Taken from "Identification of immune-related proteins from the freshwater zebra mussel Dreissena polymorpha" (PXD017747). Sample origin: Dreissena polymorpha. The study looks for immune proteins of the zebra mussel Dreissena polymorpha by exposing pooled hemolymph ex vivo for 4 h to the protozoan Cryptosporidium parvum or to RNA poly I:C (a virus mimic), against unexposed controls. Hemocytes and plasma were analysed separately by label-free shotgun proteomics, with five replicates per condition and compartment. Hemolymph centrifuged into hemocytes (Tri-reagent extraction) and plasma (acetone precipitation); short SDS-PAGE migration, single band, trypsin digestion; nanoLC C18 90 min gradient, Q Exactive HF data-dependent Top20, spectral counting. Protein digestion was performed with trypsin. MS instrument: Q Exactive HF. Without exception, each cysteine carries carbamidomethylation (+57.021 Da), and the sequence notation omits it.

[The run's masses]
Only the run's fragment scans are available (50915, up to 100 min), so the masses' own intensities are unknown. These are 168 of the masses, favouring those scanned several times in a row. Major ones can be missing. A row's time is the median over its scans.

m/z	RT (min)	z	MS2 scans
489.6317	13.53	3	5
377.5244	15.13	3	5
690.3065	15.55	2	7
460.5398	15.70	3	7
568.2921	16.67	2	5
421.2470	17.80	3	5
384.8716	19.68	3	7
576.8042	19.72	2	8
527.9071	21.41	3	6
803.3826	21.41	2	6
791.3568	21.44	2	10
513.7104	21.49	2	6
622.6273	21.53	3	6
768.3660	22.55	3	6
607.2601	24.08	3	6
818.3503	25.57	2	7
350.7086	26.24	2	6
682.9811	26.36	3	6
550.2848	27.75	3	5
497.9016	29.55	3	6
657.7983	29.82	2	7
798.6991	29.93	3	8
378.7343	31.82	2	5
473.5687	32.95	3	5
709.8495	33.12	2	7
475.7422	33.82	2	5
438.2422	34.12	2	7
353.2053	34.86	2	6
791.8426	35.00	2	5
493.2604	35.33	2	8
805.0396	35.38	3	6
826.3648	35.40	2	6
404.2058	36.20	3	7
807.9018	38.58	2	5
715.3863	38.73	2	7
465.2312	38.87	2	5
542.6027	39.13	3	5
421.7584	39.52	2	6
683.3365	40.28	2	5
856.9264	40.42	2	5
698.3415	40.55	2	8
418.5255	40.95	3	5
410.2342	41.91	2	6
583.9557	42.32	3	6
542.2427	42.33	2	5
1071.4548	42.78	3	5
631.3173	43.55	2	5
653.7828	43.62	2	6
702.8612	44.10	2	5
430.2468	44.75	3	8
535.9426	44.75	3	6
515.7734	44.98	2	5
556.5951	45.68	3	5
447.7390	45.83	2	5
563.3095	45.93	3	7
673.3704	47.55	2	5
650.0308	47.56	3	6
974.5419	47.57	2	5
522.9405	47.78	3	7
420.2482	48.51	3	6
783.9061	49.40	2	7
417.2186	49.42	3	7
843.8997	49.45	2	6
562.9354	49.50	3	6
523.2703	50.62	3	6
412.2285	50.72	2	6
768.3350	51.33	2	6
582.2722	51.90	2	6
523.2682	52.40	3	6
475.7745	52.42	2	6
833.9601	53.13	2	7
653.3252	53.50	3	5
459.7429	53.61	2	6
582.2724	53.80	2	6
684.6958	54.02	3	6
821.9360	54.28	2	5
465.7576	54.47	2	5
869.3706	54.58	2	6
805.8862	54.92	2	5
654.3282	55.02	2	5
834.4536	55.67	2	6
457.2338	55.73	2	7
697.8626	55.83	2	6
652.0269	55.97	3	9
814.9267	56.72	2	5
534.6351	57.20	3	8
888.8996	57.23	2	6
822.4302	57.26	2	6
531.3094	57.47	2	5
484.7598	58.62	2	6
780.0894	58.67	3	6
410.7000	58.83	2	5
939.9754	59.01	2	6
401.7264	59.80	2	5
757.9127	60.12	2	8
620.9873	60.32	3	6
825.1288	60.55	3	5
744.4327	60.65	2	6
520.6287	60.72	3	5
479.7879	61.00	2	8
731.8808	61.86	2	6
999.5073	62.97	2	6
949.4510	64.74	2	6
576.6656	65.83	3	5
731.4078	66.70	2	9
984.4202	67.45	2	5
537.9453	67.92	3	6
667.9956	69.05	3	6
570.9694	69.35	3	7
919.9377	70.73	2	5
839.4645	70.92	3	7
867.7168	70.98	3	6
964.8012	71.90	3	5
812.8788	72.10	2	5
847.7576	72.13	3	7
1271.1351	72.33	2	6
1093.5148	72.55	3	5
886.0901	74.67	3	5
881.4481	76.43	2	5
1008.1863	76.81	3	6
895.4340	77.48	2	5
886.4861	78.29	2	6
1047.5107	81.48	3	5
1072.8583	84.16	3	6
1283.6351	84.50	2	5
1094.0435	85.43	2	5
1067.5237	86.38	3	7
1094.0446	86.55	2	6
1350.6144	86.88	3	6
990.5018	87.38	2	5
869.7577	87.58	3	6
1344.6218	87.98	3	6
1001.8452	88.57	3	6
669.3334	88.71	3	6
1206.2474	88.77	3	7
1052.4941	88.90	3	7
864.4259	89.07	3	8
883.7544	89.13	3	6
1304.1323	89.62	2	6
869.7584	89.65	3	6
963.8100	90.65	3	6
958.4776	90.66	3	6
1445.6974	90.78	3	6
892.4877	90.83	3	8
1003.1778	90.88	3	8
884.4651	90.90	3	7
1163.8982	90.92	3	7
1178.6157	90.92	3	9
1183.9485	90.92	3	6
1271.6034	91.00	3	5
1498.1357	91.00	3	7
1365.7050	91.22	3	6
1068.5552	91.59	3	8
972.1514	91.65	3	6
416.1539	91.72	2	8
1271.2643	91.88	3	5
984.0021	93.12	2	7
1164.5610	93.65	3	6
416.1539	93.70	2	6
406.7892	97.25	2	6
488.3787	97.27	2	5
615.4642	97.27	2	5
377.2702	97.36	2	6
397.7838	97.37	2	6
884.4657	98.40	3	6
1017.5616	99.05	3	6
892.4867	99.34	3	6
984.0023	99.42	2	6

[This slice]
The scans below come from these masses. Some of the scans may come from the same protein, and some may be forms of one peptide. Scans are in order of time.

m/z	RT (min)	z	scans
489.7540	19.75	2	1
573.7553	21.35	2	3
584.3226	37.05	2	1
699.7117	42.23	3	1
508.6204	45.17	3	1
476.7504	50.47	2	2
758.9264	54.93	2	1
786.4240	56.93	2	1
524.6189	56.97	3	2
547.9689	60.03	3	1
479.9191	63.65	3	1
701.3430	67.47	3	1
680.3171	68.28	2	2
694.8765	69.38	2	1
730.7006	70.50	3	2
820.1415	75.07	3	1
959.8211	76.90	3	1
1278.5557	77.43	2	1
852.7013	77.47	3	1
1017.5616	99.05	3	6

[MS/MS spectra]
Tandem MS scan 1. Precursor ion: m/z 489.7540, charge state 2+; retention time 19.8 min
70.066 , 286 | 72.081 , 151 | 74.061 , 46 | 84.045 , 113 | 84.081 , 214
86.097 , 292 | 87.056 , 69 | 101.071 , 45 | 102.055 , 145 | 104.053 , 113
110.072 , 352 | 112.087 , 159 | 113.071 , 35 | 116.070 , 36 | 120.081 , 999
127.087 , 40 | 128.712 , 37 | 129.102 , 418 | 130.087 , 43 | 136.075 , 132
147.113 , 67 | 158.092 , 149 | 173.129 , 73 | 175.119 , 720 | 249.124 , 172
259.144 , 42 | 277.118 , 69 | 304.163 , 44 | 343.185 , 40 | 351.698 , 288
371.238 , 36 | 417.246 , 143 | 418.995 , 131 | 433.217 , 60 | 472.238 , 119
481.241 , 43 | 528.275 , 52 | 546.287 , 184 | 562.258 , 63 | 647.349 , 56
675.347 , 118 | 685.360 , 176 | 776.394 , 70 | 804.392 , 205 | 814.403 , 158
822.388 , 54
Best match: FERELER (confidence 98%)
Source protein: SHSP domain-containing protein (DPMN_089062, A0A9D4KV85)
Peak labels: 175.119: y1; 304.163: y2; 417.246: y3; 546.287: y4; 351.698: y5^2+; 277.118: b2; 433.217: b3; 562.258: b4; 675.347: b5; 804.392: b6; 158.092: y1-NH3; 528.275: y4-H2O; 685.360: y5-NH3; 343.185: y5-NH3^2+; 814.403: y6-NH3; 249.124: a2; 647.349: a5; 776.394: a6; 481.241: p-NH3^2+; 84.045: Imm-E-H2O; 86.097: Imm-L/I; 102.055: Imm-E; 112.087: Imm-R-NH3; 120.081: Imm-F

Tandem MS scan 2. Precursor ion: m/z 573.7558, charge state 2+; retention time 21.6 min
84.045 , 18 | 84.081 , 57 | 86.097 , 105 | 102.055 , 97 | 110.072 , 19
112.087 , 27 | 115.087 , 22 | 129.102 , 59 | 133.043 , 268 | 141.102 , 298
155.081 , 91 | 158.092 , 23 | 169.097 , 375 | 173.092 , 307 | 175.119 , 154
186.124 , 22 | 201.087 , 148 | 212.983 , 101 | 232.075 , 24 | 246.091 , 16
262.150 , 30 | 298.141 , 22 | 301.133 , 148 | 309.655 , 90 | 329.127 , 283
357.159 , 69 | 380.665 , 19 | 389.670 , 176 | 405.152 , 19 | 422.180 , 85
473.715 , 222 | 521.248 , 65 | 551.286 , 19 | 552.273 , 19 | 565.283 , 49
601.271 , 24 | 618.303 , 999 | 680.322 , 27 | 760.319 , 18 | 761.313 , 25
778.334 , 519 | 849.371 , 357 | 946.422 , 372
Best match: AEPACPVCSR (confidence 99%)
Source protein: Uncharacterized protein (DPMN_141374, A0A9D4JHL0)
Peak labels: 175.119: y1; 262.150: y2; 422.180: y3; 521.248: y4; 618.303: y5; 309.655: y5^2+; 778.334: y6; 389.670: y6^2+; 849.371: y7; 946.422: y8; 473.715: y8^2+; 201.087: b2; 298.141: b3; 158.092: y1-NH3; 405.152: y3-NH3; 601.271: y5-NH3; 760.319: y6-H2O; 761.313: y6-NH3; 380.665: y6-H2O^2+; 173.092: a2; 141.102: int PA-CO; 169.097: int PA; 232.075: int AC; 329.127: int PAC; 357.159: int CPV; 84.045: Imm-E-H2O; 102.055: Imm-E; 112.087: Imm-R-NH3; 133.043: Imm-C(cam)

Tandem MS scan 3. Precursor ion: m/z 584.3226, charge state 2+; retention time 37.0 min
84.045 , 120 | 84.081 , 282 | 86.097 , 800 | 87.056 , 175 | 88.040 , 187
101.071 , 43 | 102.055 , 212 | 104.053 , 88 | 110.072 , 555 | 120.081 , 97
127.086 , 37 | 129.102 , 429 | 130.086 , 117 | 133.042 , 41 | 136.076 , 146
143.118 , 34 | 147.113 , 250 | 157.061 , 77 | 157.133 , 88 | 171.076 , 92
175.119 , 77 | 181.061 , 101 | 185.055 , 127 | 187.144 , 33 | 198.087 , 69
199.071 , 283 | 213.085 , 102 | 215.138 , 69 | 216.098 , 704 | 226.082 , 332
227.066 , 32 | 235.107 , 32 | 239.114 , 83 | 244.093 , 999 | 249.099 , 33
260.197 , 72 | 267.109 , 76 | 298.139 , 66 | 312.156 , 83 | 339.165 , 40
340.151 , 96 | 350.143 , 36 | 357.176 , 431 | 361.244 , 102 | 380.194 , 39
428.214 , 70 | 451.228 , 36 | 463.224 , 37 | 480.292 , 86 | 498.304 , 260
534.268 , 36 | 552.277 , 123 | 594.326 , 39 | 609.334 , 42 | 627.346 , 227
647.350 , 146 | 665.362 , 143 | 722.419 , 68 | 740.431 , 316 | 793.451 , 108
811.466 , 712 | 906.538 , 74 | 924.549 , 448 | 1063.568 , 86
Best match: NELALEHTLK (confidence 99%)
Source protein: Uncharacterized protein (DPMN_141374, A0A9D4JHL0)
Peak labels: 147.113: y1; 260.197: y2; 361.244: y3; 498.304: y4; 627.346: y5; 740.431: y6; 811.466: y7; 924.549: y8; 244.093: b2; 357.176: b3; 428.214: b4; 129.102: y1-H2O; 130.086: y1-NH3; 480.292: y4-H2O; 609.334: y5-H2O; 722.419: y6-H2O; 793.451: y7-H2O; 906.538: y8-H2O; 226.082: b2-H2O; 227.066: b2-NH3; 339.165: b3-H2O; 340.151: b3-NH3; 87.056: a1; 216.098: a2; 187.144: int TL-CO; 215.138: int TL; 239.114: int HT; 249.099: int EH-H2O; 267.109: int EH; 380.194: int LEH; 451.228: int ALEH; 84.045: Imm-E-H2O; 84.081: Imm-K-NH3; 86.097: Imm-L/I; 102.055: Imm-E; 110.072: Imm-H

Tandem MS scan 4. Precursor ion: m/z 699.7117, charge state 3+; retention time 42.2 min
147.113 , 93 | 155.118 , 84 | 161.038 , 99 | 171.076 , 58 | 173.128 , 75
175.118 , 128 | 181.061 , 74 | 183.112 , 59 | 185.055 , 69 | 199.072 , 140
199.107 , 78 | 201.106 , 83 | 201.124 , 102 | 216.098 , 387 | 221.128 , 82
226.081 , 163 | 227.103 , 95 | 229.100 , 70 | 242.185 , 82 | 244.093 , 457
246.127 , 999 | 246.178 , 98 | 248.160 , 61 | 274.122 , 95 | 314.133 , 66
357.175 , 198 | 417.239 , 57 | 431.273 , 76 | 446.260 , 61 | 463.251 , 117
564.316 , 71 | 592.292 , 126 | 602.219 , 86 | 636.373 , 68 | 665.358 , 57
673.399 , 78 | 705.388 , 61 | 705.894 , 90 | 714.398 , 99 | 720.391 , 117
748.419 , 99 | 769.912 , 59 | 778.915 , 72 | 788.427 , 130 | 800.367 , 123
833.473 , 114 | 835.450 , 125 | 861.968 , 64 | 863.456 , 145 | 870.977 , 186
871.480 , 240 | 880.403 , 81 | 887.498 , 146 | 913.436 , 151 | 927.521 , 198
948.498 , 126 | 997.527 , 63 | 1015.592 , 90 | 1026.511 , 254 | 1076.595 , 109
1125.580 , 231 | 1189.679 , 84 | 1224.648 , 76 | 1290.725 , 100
Compared with scan 3, this peptide measures about 929.48 Da heavier. Shared peaks include scan 3's b2, b3 and y1. Shifted by that mass: scan 3's y2 to 1189.679 (y10 here), y3 to 1290.725 (y11 here).
Best match: NELALEHTLKDIKETNTK (confidence 99%)
Source protein: Uncharacterized protein (DPMN_141374, A0A9D4JHL0)
Peak labels: 147.113: y1; 248.160: y2; 463.251: y4; 592.292: y5; 720.391: y6; 833.473: y7; 417.239: y7^2+; 948.498: y8; 1076.595: y9; 1189.679: y10; 1290.725: y11; 714.398: y12^2+; 778.915: y13^2+; 870.977: y15^2+; 927.521: y16^2+; 244.093: b2; 357.175: b3; 705.388: y12-H2O^2+; 769.912: y13-H2O^2+; 861.968: y15-H2O^2+; 226.081: b2-H2O; 216.098: a2; 705.894: y12-H2O^2+ 13C; 871.480: y15^2+ 13C

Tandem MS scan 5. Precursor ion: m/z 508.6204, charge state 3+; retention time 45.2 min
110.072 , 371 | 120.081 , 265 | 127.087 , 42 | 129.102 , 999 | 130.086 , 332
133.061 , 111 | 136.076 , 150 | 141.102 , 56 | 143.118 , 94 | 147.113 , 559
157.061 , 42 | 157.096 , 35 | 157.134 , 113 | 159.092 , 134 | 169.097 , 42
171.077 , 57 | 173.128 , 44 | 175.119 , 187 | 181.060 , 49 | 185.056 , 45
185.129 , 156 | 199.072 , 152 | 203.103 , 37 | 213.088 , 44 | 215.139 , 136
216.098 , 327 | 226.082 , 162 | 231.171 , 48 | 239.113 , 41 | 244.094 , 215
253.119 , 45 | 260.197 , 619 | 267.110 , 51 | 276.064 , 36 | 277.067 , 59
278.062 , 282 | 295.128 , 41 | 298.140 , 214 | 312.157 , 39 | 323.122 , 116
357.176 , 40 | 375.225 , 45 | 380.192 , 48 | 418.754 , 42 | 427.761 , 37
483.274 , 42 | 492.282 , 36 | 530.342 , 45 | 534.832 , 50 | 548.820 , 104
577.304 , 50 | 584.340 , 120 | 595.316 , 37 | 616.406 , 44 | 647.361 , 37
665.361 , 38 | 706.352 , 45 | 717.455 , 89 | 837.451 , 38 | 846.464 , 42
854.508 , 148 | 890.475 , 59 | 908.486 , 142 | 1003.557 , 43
Compared with scan 3, the neutral mass is about 356.21 Da heavier. The peaks in common include scan 3's b2, b3, y1 and y2. Moved by the same mass: that scan's y3 to 717.455 (y6 here), y4 to 854.508 (y7 here).
Best match: NELALEHTLKDIK (confidence 99%)
Source protein: Uncharacterized protein (DPMN_141374, A0A9D4JHL0)
Peak labels: 147.113: y1; 260.197: y2; 375.225: y3; 616.406: y5; 717.455: y6; 854.508: y7; 427.761: y7^2+; 492.282: y8^2+; 548.820: y9^2+; 584.340: y10^2+; 244.094: b2; 357.176: b3; 129.102: y1-H2O; 130.086: y1-NH3; 418.754: y7-H2O^2+; 483.274: y8-H2O^2+; 226.082: b2-H2O; 216.098: a2; 157.134: int LA-CO; 185.129: int LA; 215.139: int TL; 239.113: int HT; 267.110: int EH; 380.192: int LEH; 110.072: Imm-H

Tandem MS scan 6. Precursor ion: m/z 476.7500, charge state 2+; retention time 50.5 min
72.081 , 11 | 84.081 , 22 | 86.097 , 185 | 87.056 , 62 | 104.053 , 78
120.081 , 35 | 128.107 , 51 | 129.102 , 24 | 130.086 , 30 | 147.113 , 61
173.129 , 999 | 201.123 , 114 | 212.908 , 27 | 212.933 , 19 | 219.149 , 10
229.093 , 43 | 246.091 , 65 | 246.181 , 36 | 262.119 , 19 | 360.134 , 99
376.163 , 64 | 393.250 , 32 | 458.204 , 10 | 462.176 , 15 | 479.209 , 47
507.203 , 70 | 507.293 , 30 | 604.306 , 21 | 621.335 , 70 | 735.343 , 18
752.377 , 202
Best match: SIMNNFVK (confidence 99%)
Source protein: Uncharacterized protein (DPMN_128618, A0A9D4H3H2)
Peak labels: 147.113: y1; 246.181: y2; 393.250: y3; 507.293: y4; 621.335: y5; 752.377: y6; 201.123: b2; 129.102: y1-H2O; 130.086: y1-NH3; 604.306: y5-NH3; 173.129: a2; 229.093: int NN; 246.091: int MN; 262.119: int NF; 360.134: int MNN; 376.163: int NNF; 507.203: int MNNF; 72.081: Imm-V; 84.081: Imm-K-NH3; 86.097: Imm-L/I; 87.056: Imm-N; 104.053: Imm-M; 120.081: Imm-F

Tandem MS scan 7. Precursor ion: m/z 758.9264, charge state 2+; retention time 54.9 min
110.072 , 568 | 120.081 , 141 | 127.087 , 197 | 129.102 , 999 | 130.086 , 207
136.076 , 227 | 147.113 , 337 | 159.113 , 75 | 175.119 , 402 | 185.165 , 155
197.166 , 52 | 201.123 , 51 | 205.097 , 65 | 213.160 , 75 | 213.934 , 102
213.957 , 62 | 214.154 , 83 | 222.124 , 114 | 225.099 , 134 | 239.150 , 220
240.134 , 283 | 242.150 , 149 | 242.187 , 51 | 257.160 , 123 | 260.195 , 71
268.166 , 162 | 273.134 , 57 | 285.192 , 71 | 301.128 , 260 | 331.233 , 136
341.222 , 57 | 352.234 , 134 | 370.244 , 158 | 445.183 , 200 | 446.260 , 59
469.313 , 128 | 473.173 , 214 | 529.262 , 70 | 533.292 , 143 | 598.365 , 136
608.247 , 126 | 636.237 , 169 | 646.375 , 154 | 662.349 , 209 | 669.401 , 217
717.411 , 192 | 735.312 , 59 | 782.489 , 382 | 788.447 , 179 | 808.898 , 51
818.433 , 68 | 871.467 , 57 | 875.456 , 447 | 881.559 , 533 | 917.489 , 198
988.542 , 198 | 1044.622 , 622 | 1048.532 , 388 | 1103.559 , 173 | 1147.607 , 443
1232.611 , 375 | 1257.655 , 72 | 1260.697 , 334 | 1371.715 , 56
Best match: KQIVMEAALSDAIK (confidence 99%)
Source protein: Uncharacterized protein (DPMN_141374, A0A9D4JHL0)
Peak labels: 147.113: y1; 260.195: y2; 331.233: y3; 446.260: y4; 533.292: y5; 646.375: y6; 717.411: y7; 788.447: y8; 917.489: y9; 1048.532: y10; 1147.607: y11; 257.160: b2; 370.244: b3; 469.313: b4; 871.467: b8; 1257.655: b12; 129.102: y1-H2O; 130.086: y1-NH3; 242.187: y2-H2O; 1371.715: y13-NH3; 239.150: b2-H2O; 240.134: b2-NH3; 352.234: b3-H2O

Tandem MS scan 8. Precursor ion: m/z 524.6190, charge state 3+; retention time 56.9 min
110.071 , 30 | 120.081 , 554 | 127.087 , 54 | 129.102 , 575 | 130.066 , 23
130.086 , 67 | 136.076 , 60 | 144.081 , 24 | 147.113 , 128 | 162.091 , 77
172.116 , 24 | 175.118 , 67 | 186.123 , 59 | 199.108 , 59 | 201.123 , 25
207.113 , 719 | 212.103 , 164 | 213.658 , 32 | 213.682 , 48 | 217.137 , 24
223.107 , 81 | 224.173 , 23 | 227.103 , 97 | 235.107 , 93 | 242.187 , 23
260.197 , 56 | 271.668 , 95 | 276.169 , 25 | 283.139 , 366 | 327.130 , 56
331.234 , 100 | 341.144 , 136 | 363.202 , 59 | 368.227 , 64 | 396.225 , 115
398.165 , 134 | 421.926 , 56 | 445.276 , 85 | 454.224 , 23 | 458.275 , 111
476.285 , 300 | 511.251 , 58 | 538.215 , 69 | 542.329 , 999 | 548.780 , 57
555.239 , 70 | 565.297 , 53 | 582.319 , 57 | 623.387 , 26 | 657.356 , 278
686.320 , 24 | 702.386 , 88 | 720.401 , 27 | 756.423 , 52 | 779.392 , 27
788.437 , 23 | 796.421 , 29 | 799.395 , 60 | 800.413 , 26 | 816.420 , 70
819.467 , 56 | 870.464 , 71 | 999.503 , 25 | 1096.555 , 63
Best match: SFKLPENVDPNALK (confidence 99%)
Source protein: SHSP domain-containing protein (DPMN_089062, A0A9D4KV85)
Peak labels: 147.113: y1; 260.197: y2; 331.234: y3; 445.276: y4; 542.329: y5; 271.668: y5^2+; 657.356: y6; 756.423: y7; 870.464: y8; 999.503: y9; 1096.555: y10; 548.780: y10^2+; 235.107: b2; 363.202: b3; 476.285: b4; 702.386: b6; 816.420: b7; 129.102: y1-H2O; 130.086: y1-NH3; 242.187: y2-H2O; 458.275: b4-H2O; 799.395: b7-NH3; 207.113: a2; 199.108: int PE-CO; 212.103: int PN; 227.103: int PE; 276.169: int FK; 283.139: int PNA; 327.130: int DPN; 341.144: int PEN; 396.225: int PNAL; 398.165: int DPNA; 555.239: int PENVD; 120.081: Imm-F

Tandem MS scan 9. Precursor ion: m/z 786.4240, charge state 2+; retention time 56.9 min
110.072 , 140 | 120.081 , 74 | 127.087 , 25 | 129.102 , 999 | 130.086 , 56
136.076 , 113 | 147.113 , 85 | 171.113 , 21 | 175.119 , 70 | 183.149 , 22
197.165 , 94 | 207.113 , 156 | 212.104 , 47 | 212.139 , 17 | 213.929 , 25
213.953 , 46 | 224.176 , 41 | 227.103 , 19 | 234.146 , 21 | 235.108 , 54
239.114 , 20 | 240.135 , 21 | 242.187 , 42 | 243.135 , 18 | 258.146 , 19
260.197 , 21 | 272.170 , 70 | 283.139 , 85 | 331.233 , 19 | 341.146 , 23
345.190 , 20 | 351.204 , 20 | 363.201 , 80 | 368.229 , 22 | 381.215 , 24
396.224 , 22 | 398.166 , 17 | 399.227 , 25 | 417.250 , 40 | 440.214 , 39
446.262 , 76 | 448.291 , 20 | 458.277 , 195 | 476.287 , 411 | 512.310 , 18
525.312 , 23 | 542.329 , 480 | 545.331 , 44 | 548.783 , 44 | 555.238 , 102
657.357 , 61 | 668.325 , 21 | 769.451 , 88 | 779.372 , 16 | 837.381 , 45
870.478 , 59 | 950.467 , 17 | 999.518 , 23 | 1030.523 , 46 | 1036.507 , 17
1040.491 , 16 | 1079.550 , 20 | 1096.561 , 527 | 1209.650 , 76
Same neutral mass as scan 8, in a different charge state and at about the same time. Recurring here: that scan's y2, y3, y5, y6, y8, y9, y10 and y10^2+.
Best match: SFKLPENVDPNALK (confidence 99%)
Source protein: SHSP domain-containing protein (DPMN_089062, A0A9D4KV85)
Peak labels: 147.113: y1; 260.197: y2; 331.233: y3; 542.329: y5; 657.357: y6; 870.478: y8; 999.518: y9; 1096.561: y10; 548.783: y10^2+; 1209.650: y11; 235.108: b2; 363.201: b3; 476.287: b4; 1030.523: b9; 129.102: y1-H2O; 130.086: y1-NH3; 242.187: y2-H2O; 525.312: y5-NH3; 1079.550: y10-NH3; 345.190: b3-H2O; 458.277: b4-H2O; 207.113: a2; 448.291: a4; 212.104: int PN; 227.103: int PE; 283.139: int PNA; 341.146: int PEN; 396.224: int PNAL; 398.166: int DPNA; 440.214: int PENV; 555.238: int PENVD; 120.081: Imm-F

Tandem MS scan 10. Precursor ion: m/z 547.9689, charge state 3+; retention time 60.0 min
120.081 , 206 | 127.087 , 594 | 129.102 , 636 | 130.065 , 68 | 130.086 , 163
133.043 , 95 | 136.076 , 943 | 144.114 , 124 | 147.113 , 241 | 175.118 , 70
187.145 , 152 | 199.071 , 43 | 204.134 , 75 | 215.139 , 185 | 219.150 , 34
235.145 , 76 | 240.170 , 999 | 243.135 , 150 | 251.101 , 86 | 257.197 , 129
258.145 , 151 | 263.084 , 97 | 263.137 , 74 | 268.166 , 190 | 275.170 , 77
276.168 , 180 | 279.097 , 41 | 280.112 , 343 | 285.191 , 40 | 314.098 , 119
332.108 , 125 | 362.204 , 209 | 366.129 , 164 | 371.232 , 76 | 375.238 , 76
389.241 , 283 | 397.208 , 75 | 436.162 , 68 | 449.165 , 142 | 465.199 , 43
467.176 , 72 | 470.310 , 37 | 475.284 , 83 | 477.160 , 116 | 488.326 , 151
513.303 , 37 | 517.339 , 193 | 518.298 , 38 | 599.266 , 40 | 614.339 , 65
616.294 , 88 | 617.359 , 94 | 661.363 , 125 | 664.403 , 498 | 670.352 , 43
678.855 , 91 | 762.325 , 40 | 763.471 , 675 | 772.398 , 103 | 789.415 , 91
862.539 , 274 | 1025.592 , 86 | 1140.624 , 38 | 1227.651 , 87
Best match: unidentified

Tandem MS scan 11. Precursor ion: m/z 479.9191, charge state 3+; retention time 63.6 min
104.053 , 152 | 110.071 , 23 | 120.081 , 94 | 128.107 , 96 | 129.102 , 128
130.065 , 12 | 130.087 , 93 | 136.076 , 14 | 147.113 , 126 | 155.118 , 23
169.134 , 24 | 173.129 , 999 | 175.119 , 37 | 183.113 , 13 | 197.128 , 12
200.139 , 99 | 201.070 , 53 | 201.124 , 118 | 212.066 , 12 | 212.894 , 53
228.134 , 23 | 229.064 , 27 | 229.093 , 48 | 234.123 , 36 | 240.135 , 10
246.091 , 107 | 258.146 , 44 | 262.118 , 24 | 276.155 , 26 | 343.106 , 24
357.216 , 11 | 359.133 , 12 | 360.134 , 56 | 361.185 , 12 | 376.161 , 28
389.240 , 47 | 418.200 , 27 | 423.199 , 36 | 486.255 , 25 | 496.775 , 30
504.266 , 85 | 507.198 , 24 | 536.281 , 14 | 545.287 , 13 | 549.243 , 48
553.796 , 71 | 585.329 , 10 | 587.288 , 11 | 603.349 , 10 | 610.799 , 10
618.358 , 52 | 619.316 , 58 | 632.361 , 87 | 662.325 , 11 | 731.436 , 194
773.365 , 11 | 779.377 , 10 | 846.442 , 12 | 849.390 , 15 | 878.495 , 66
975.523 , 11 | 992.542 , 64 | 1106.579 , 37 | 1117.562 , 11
Relative to scan 6, this peptide measures about 485.25 Da heavier. Recurring here: scan 6's b2 and y1. Shifted by that mass: that scan's y2 to 731.436 (y6 here), y3 to 878.495 (y7 here), y4 to 992.542 (y8 here), y5 to 1106.579 (y9 here).
Best match: SIMNNFVKDLEK (confidence 99%)
Source protein: Uncharacterized protein (DPMN_128618, A0A9D4H3H2)
Peak labels: 147.113: y1; 276.155: y2; 389.240: y3; 504.266: y4; 632.361: y5; 731.436: y6; 878.495: y7; 992.542: y8; 496.775: y8^2+; 1106.579: y9; 553.796: y9^2+; 619.316: y10^2+; 201.124: b2; 129.102: y1-H2O; 130.087: y1-NH3; 258.146: y2-H2O; 486.255: y4-H2O; 357.216: y6-H2O^2+; 975.523: y8-NH3; 545.287: y9-NH3^2+; 610.799: y10-NH3^2+; 183.113: b2-H2O; 173.129: a2; 229.093: int NN; 234.123: int NF-CO; 246.091: int MN; 262.118: int NF; 360.134: int MNN; 361.185: int NFV; 376.161: int NNF; 104.053: Imm-M; 120.081: Imm-F
Looks chimeric with: HDGIIDQLMQDR (3+, m/z 480.90): 175.119: y1; 423.199: b4; 536.281: b5; 549.243: y4; 662.325: y5

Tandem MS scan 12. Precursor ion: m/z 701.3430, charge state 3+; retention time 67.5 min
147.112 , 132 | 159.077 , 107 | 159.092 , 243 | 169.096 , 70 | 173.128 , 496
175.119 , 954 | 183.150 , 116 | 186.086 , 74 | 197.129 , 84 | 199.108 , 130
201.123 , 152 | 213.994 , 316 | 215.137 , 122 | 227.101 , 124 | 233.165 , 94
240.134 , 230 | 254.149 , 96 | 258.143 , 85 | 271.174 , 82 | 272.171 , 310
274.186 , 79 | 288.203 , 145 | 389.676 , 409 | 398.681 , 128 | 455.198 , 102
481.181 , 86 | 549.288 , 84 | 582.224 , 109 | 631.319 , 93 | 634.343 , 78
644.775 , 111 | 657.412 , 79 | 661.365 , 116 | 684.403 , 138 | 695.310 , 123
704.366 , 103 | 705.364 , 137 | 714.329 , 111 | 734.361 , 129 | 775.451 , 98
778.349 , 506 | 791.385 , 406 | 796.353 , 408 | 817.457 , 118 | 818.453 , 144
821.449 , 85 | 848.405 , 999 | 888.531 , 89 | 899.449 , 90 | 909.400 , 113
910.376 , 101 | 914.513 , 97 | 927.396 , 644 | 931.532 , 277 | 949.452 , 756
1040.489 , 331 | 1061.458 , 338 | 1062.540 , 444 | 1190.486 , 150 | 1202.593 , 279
Best match: HGDGNTLTMILTGGGQTCIR (confidence 99%)
Source protein: Cytosolic fatty-acid binding proteins domain-containing protein (DPMN_011595, A0A9D4N6F4)
Peak labels: 175.119: y1; 288.203: y2; 549.288: y4; 734.361: y6; 791.385: y7; 848.405: y8; 949.452: y9; 1062.540: y10; 704.366: y13^2+; 481.181: b5; 582.224: b6; 695.310: b7; 796.353: b8; 398.681: b8^2+; 927.396: b9; 1040.489: b10; 271.174: y2-NH3; 778.349: b8-H2O; 389.676: b8-H2O^2+; 909.400: b9-H2O; 910.376: b9-NH3; 455.198: b9-H2O^2+; 159.077: int TG; 186.086: int GQ; 197.129: int TL-H2O; 215.137: int TL

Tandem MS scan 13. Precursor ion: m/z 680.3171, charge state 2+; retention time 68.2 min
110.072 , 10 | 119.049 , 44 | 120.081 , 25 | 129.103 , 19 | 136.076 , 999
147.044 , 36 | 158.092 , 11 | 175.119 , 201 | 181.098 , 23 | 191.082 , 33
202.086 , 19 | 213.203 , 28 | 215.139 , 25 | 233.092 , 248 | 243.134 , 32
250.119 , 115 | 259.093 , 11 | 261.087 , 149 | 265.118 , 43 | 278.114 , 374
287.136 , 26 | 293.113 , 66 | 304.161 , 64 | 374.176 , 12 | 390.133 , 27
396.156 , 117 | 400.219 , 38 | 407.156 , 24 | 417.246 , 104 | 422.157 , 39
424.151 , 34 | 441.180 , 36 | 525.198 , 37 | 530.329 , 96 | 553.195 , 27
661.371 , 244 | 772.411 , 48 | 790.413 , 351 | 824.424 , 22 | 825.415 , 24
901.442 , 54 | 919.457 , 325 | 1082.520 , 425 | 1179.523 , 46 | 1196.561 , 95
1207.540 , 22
Best match: YNYEEMLLER (confidence 99%)
Source protein: Uncharacterized protein (DPMN_141374, A0A9D4JHL0)
Peak labels: 175.119: y1; 304.161: y2; 417.246: y3; 530.329: y4; 661.371: y5; 790.413: y6; 919.457: y7; 1082.520: y8; 1196.561: y9; 278.114: b2; 441.180: b3; 158.092: y1-NH3; 287.136: y2-NH3; 400.219: y3-NH3; 901.442: y7-H2O; 261.087: b2-NH3; 424.151: b3-NH3; 553.195: b4-NH3; 250.119: a2; 215.139: int LE-CO; 243.134: int LE; 259.093: int EE; 265.118: int YE-CO; 293.113: int YE; 374.176: int EML; 390.133: int EEM; 407.156: int NYE; 422.157: int YEE; 136.076: Imm-Y

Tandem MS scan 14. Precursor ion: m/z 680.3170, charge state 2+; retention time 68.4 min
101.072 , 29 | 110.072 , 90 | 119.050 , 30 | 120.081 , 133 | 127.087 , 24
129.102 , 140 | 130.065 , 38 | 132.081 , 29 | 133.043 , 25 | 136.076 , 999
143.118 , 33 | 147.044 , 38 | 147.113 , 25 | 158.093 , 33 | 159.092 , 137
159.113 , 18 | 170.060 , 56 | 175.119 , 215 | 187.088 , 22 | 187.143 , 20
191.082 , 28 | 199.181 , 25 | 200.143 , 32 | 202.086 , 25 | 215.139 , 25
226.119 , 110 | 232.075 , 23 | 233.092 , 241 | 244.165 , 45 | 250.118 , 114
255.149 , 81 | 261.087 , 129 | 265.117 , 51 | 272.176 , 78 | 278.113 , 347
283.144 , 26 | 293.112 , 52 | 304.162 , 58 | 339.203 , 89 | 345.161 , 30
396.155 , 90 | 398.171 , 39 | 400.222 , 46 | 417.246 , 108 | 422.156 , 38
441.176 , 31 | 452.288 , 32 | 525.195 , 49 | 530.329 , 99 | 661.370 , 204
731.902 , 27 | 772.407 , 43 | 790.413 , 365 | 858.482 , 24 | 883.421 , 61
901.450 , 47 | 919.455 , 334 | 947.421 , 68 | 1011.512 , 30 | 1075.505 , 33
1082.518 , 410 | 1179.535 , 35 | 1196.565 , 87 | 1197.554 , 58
The same precursor as scan 13 and at about the same time. Recurring here: scan 13's y2, y3, y4, y5, y6, y7, y8 and y9.
Best match: YNYEEMLLER (confidence 99%)
Source protein: Uncharacterized protein (DPMN_141374, A0A9D4JHL0)
Peak labels: 175.119: y1; 304.162: y2; 417.246: y3; 530.329: y4; 661.370: y5; 790.413: y6; 919.455: y7; 1082.518: y8; 1196.565: y9; 278.113: b2; 441.176: b3; 158.093: y1-NH3; 400.222: y3-NH3; 772.407: y6-H2O; 901.450: y7-H2O; 1179.535: y9-NH3; 261.087: b2-NH3; 250.118: a2; 265.117: int YE-CO; 293.112: int YE; 422.156: int YEE; 136.076: Imm-Y

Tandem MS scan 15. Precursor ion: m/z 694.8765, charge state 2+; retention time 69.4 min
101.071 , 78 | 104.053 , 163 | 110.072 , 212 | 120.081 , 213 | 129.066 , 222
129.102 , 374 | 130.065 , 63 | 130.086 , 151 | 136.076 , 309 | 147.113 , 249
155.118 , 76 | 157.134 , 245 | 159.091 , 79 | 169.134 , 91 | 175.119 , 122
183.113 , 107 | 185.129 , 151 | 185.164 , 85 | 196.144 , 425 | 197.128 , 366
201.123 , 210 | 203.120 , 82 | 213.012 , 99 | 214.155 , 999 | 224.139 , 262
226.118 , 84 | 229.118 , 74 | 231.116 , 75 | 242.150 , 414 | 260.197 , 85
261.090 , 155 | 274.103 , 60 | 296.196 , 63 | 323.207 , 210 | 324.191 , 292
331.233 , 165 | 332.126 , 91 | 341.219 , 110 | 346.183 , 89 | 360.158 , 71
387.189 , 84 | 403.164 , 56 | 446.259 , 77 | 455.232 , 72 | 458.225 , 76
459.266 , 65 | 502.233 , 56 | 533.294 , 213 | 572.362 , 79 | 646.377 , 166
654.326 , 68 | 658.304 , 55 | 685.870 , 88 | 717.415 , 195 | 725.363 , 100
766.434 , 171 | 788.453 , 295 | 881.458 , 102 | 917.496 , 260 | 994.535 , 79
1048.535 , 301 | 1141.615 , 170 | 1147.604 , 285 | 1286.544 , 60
Against scan 7, the neutral mass is about 128.10 Da lighter. The peaks in common include scan 7's y4, y5, y6, y7, y8, y9, y10 and y11. Moved by the same mass: scan 7's b3 to 242.150 (b2 here), b4 to 341.219 (b3 here).
Best match: QIVMEAALSDAIK (confidence 99%)
Source protein: Uncharacterized protein (DPMN_141374, A0A9D4JHL0)
Peak labels: 147.113: y1; 260.197: y2; 331.233: y3; 446.259: y4; 533.294: y5; 646.377: y6; 717.415: y7; 788.453: y8; 917.496: y9; 1048.535: y10; 1147.604: y11; 242.150: b2; 341.219: b3; 129.102: y1-H2O; 130.086: y1-NH3; 224.139: b2-H2O; 323.207: b3-H2O; 324.191: b3-NH3; 455.232: b4-NH3; 654.326: b6-H2O; 725.363: b7-H2O; 101.071: a1; 214.155: a2; 685.870: p-H2O^2+; 157.134: int AL-CO; 183.113: int LS-H2O; 185.129: int AL; 201.123: int LS; 203.120: int VM-CO; 231.116: int VM; 261.090: int ME; 274.103: int SDA; 332.126: int MEA; 360.158: int VME; 387.189: int ALSD; 403.164: int MEAA; 104.053: Imm-M

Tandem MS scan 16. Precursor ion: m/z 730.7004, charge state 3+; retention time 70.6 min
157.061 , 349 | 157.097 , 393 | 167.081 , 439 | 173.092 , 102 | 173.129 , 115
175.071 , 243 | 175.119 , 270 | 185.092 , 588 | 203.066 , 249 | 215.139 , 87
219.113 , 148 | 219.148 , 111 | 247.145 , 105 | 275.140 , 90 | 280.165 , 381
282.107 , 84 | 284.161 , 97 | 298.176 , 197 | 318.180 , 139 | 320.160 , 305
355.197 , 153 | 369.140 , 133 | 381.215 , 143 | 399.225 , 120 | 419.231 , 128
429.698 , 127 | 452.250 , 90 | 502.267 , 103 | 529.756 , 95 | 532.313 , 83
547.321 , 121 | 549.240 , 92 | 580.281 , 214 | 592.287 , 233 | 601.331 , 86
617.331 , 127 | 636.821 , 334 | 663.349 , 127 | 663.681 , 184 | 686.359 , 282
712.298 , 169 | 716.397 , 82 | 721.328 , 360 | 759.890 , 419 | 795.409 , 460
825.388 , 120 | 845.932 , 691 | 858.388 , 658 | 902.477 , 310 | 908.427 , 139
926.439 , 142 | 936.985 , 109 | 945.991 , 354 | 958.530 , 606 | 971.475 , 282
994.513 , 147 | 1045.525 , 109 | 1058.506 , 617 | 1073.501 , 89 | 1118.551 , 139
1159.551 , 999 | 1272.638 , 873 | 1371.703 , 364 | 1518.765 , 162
Best match: no peptide assigned

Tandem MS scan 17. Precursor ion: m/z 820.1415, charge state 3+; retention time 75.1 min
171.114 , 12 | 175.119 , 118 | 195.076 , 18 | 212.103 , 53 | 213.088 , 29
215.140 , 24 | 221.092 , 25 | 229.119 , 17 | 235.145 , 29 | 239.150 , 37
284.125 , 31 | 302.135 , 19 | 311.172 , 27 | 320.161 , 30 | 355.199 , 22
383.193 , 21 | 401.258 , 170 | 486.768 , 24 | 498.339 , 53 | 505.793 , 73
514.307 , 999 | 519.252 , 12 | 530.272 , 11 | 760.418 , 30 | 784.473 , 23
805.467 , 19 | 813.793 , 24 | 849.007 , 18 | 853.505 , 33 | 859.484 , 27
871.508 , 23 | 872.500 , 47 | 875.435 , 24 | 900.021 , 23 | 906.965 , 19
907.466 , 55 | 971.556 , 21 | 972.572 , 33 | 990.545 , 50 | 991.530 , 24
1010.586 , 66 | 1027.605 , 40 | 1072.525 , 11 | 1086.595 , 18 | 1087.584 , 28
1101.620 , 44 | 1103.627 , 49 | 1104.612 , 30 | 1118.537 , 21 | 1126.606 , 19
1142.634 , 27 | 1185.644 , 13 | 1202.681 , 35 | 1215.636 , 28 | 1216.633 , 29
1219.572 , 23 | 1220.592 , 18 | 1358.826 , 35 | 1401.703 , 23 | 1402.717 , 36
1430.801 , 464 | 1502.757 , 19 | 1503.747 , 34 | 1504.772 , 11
Best match: VRYQLTGTALVIDPEFRPLLR picked at isotope +1 (confidence 99%)
Source protein: Uncharacterized protein (DPMN_128618, A0A9D4H3H2)
Peak labels: 175.119: y1; 498.339: y4; 401.258: y6^2+; 1027.605: y8; 514.307: y8^2+; 1142.634: y9; 1101.620: y19^2+; 990.545: b9; 1103.627: b10; 1202.681: b11; 1430.801: b13; 1010.586: y8-NH3; 505.793: y8-NH3^2+; 239.150: b2-NH3; 530.272: b4-NH3; 486.768: b9-H2O^2+; 1086.595: b10-NH3; 813.793: p-H2O^3+; 213.088: int DP; 215.140: int LT; 229.119: int ID

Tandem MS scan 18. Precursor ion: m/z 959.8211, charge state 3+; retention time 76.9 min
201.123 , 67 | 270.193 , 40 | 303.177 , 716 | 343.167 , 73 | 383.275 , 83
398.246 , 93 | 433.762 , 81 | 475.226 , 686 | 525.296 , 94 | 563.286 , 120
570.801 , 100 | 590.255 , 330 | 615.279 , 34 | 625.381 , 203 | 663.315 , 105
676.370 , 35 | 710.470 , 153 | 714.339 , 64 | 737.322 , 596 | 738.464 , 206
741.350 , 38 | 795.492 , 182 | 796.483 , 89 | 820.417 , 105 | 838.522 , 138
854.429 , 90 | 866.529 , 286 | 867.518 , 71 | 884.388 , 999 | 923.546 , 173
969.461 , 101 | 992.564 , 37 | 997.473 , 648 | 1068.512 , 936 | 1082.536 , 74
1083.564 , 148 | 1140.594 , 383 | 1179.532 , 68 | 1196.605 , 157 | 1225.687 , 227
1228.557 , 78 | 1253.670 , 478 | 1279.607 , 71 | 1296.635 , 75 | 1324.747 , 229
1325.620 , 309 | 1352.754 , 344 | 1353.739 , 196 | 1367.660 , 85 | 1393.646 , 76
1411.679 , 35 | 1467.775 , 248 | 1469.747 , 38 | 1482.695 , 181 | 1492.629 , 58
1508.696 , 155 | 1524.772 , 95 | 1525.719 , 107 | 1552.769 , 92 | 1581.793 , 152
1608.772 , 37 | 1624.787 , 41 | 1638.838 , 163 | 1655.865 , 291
Best match: no confident match

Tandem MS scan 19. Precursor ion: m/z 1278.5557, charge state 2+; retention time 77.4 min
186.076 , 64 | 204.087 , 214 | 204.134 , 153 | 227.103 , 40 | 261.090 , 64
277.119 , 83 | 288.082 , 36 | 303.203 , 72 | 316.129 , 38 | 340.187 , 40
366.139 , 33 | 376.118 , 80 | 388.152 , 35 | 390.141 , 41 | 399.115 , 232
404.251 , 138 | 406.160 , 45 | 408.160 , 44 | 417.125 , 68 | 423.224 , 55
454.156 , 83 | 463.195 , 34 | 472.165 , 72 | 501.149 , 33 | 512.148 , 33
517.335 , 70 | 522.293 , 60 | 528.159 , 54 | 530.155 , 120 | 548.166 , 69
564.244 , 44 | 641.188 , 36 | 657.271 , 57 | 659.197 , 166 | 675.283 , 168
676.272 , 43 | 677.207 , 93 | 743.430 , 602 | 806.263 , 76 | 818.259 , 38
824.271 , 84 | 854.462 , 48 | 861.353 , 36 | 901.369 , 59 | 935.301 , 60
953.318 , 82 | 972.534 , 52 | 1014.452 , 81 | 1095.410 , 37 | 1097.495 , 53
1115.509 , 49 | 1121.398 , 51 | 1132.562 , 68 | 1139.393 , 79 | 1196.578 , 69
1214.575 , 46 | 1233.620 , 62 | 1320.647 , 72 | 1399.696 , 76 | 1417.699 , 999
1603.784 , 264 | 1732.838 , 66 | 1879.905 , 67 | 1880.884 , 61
Best match: EGDDMEFEWPSTCTQPELTVGK (confidence 99%)
Source protein: Uncharacterized protein (DPMN_128618, A0A9D4H3H2)
Peak labels: 204.134: y2; 303.203: y3; 404.251: y4; 517.335: y5; 743.430: y7; 972.534: y9; 1132.562: y10; 1233.620: y11; 1320.647: y12; 1417.699: y13; 1603.784: y14; 1879.905: y16; 417.125: b4; 548.166: b5; 677.207: b6; 824.271: b7; 953.318: b8; 1139.393: b9; 854.462: y8-NH3; 1399.696: y13-H2O; 399.115: b4-H2O; 530.155: b5-H2O; 659.197: b6-H2O; 806.263: b7-H2O; 935.301: b8-H2O; 1121.398: b9-H2O; 227.103: int PE; 261.090: int ME; 277.119: int EF; 288.082: int GDD; 316.129: int EW; 340.187: int PEL; 376.118: int DME; 388.152: int EFE-H2O; 390.141: int CTQ; 406.160: int EFE; 408.160: int MEF; 463.195: int FEW

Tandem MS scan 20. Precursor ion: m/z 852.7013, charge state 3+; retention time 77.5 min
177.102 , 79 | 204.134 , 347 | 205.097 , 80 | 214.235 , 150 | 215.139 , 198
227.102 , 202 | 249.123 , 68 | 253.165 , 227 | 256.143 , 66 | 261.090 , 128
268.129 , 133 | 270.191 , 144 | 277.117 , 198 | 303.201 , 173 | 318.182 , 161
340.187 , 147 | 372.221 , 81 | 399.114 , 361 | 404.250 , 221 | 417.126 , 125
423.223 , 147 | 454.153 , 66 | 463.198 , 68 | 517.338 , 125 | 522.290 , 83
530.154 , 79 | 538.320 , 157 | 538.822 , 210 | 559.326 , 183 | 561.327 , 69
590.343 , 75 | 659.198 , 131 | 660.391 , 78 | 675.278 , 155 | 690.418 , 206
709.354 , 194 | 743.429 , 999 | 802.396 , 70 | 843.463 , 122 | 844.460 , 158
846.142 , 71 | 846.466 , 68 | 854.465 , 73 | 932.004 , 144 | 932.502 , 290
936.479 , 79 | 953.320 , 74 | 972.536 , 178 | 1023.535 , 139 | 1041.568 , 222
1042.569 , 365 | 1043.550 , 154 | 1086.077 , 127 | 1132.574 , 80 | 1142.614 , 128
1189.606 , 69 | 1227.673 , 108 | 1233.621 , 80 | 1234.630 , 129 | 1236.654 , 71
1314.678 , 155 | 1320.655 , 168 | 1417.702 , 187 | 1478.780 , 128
Same neutral mass as scan 19, at another charge and at about the same time. Recurring here: that scan's y4, y5, y7, y9, y10, y11, y12 and y13.
Best match: EGDDMEFEWPSTCTQPELTVGK (confidence 99%)
Source protein: Uncharacterized protein (DPMN_128618, A0A9D4H3H2)
Peak labels: 204.134: y2; 303.201: y3; 404.250: y4; 517.338: y5; 743.429: y7; 372.221: y7^2+; 972.536: y9; 1132.574: y10; 1233.621: y11; 1320.655: y12; 1417.702: y13; 709.354: y13^2+; 802.396: y14^2+; 417.126: b4; 953.320: b8; 854.465: y8-NH3; 399.114: b4-H2O; 530.154: b5-H2O; 659.198: b6-H2O; 340.187: int PEL; 463.198: int FEW; 675.278: int PSTCTQ

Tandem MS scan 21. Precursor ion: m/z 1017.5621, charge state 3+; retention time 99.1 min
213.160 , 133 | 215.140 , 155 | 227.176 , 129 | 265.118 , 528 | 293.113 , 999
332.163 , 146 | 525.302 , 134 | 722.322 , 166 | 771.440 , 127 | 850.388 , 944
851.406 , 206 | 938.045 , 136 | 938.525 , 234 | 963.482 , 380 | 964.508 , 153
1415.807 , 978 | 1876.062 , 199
Best match: not identified

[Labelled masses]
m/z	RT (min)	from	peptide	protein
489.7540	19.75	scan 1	FERELER	SHSP domain-containing protein (A0A9D4KV85)
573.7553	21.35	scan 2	AEPACPVCSR	Uncharacterized protein (A0A9D4JHL0)
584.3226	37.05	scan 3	NELALEHTLK	Uncharacterized protein (A0A9D4JHL0)
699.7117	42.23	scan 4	NELALEHTLKDIKETNTK	Uncharacterized protein (A0A9D4JHL0)
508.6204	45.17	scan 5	NELALEHTLKDIK	Uncharacterized protein (A0A9D4JHL0)
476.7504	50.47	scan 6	SIMNNFVK	Uncharacterized protein (A0A9D4H3H2)
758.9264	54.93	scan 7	KQIVMEAALSDAIK	Uncharacterized protein (A0A9D4JHL0)
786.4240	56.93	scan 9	SFKLPENVDPNALK	SHSP domain-containing protein (A0A9D4KV85)
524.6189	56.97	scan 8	SFKLPENVDPNALK	SHSP domain-containing protein (A0A9D4KV85)
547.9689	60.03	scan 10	unassigned	-
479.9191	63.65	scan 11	SIMNNFVKDLEK	Uncharacterized protein (A0A9D4H3H2)
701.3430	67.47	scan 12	HGDGNTLTMILTGGGQTCIR	Cytosolic fatty-acid binding proteins domain-containing protein (A0A9D4N6F4)
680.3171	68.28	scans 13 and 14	YNYEEMLLER	Uncharacterized protein (A0A9D4JHL0)
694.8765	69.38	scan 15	QIVMEAALSDAIK	Uncharacterized protein (A0A9D4JHL0)
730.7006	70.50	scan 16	unassigned	-
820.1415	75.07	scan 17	VRYQLTGTALVIDPEFRPLLR picked at isotope +1	Uncharacterized protein (A0A9D4H3H2)
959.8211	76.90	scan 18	unassigned	-
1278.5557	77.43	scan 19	EGDDMEFEWPSTCTQPELTVGK	Uncharacterized protein (A0A9D4H3H2)
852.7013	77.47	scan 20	EGDDMEFEWPSTCTQPELTVGK	Uncharacterized protein (A0A9D4H3H2)
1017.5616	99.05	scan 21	unassigned	-

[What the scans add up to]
- Scans 1, 8 and 9: 2 peptides of SHSP domain-containing protein (DPMN_089062, A0A9D4KV85). These scans cover residues 46-52 and 128-141 of its 173 residues.
- Scans 2, 3, 4, 5, 7, 13, 14 and 15: 7 peptides of Uncharacterized protein (DPMN_141374, A0A9D4JHL0). These scans cover residues 21-40, 44-61 and 86-99 of its 146 residues.
- Scans 6, 11, 17, 19 and 20: 4 peptides of Uncharacterized protein (DPMN_128618, A0A9D4H3H2). These scans cover residues 3-24 and 45-77 of its 83 residues.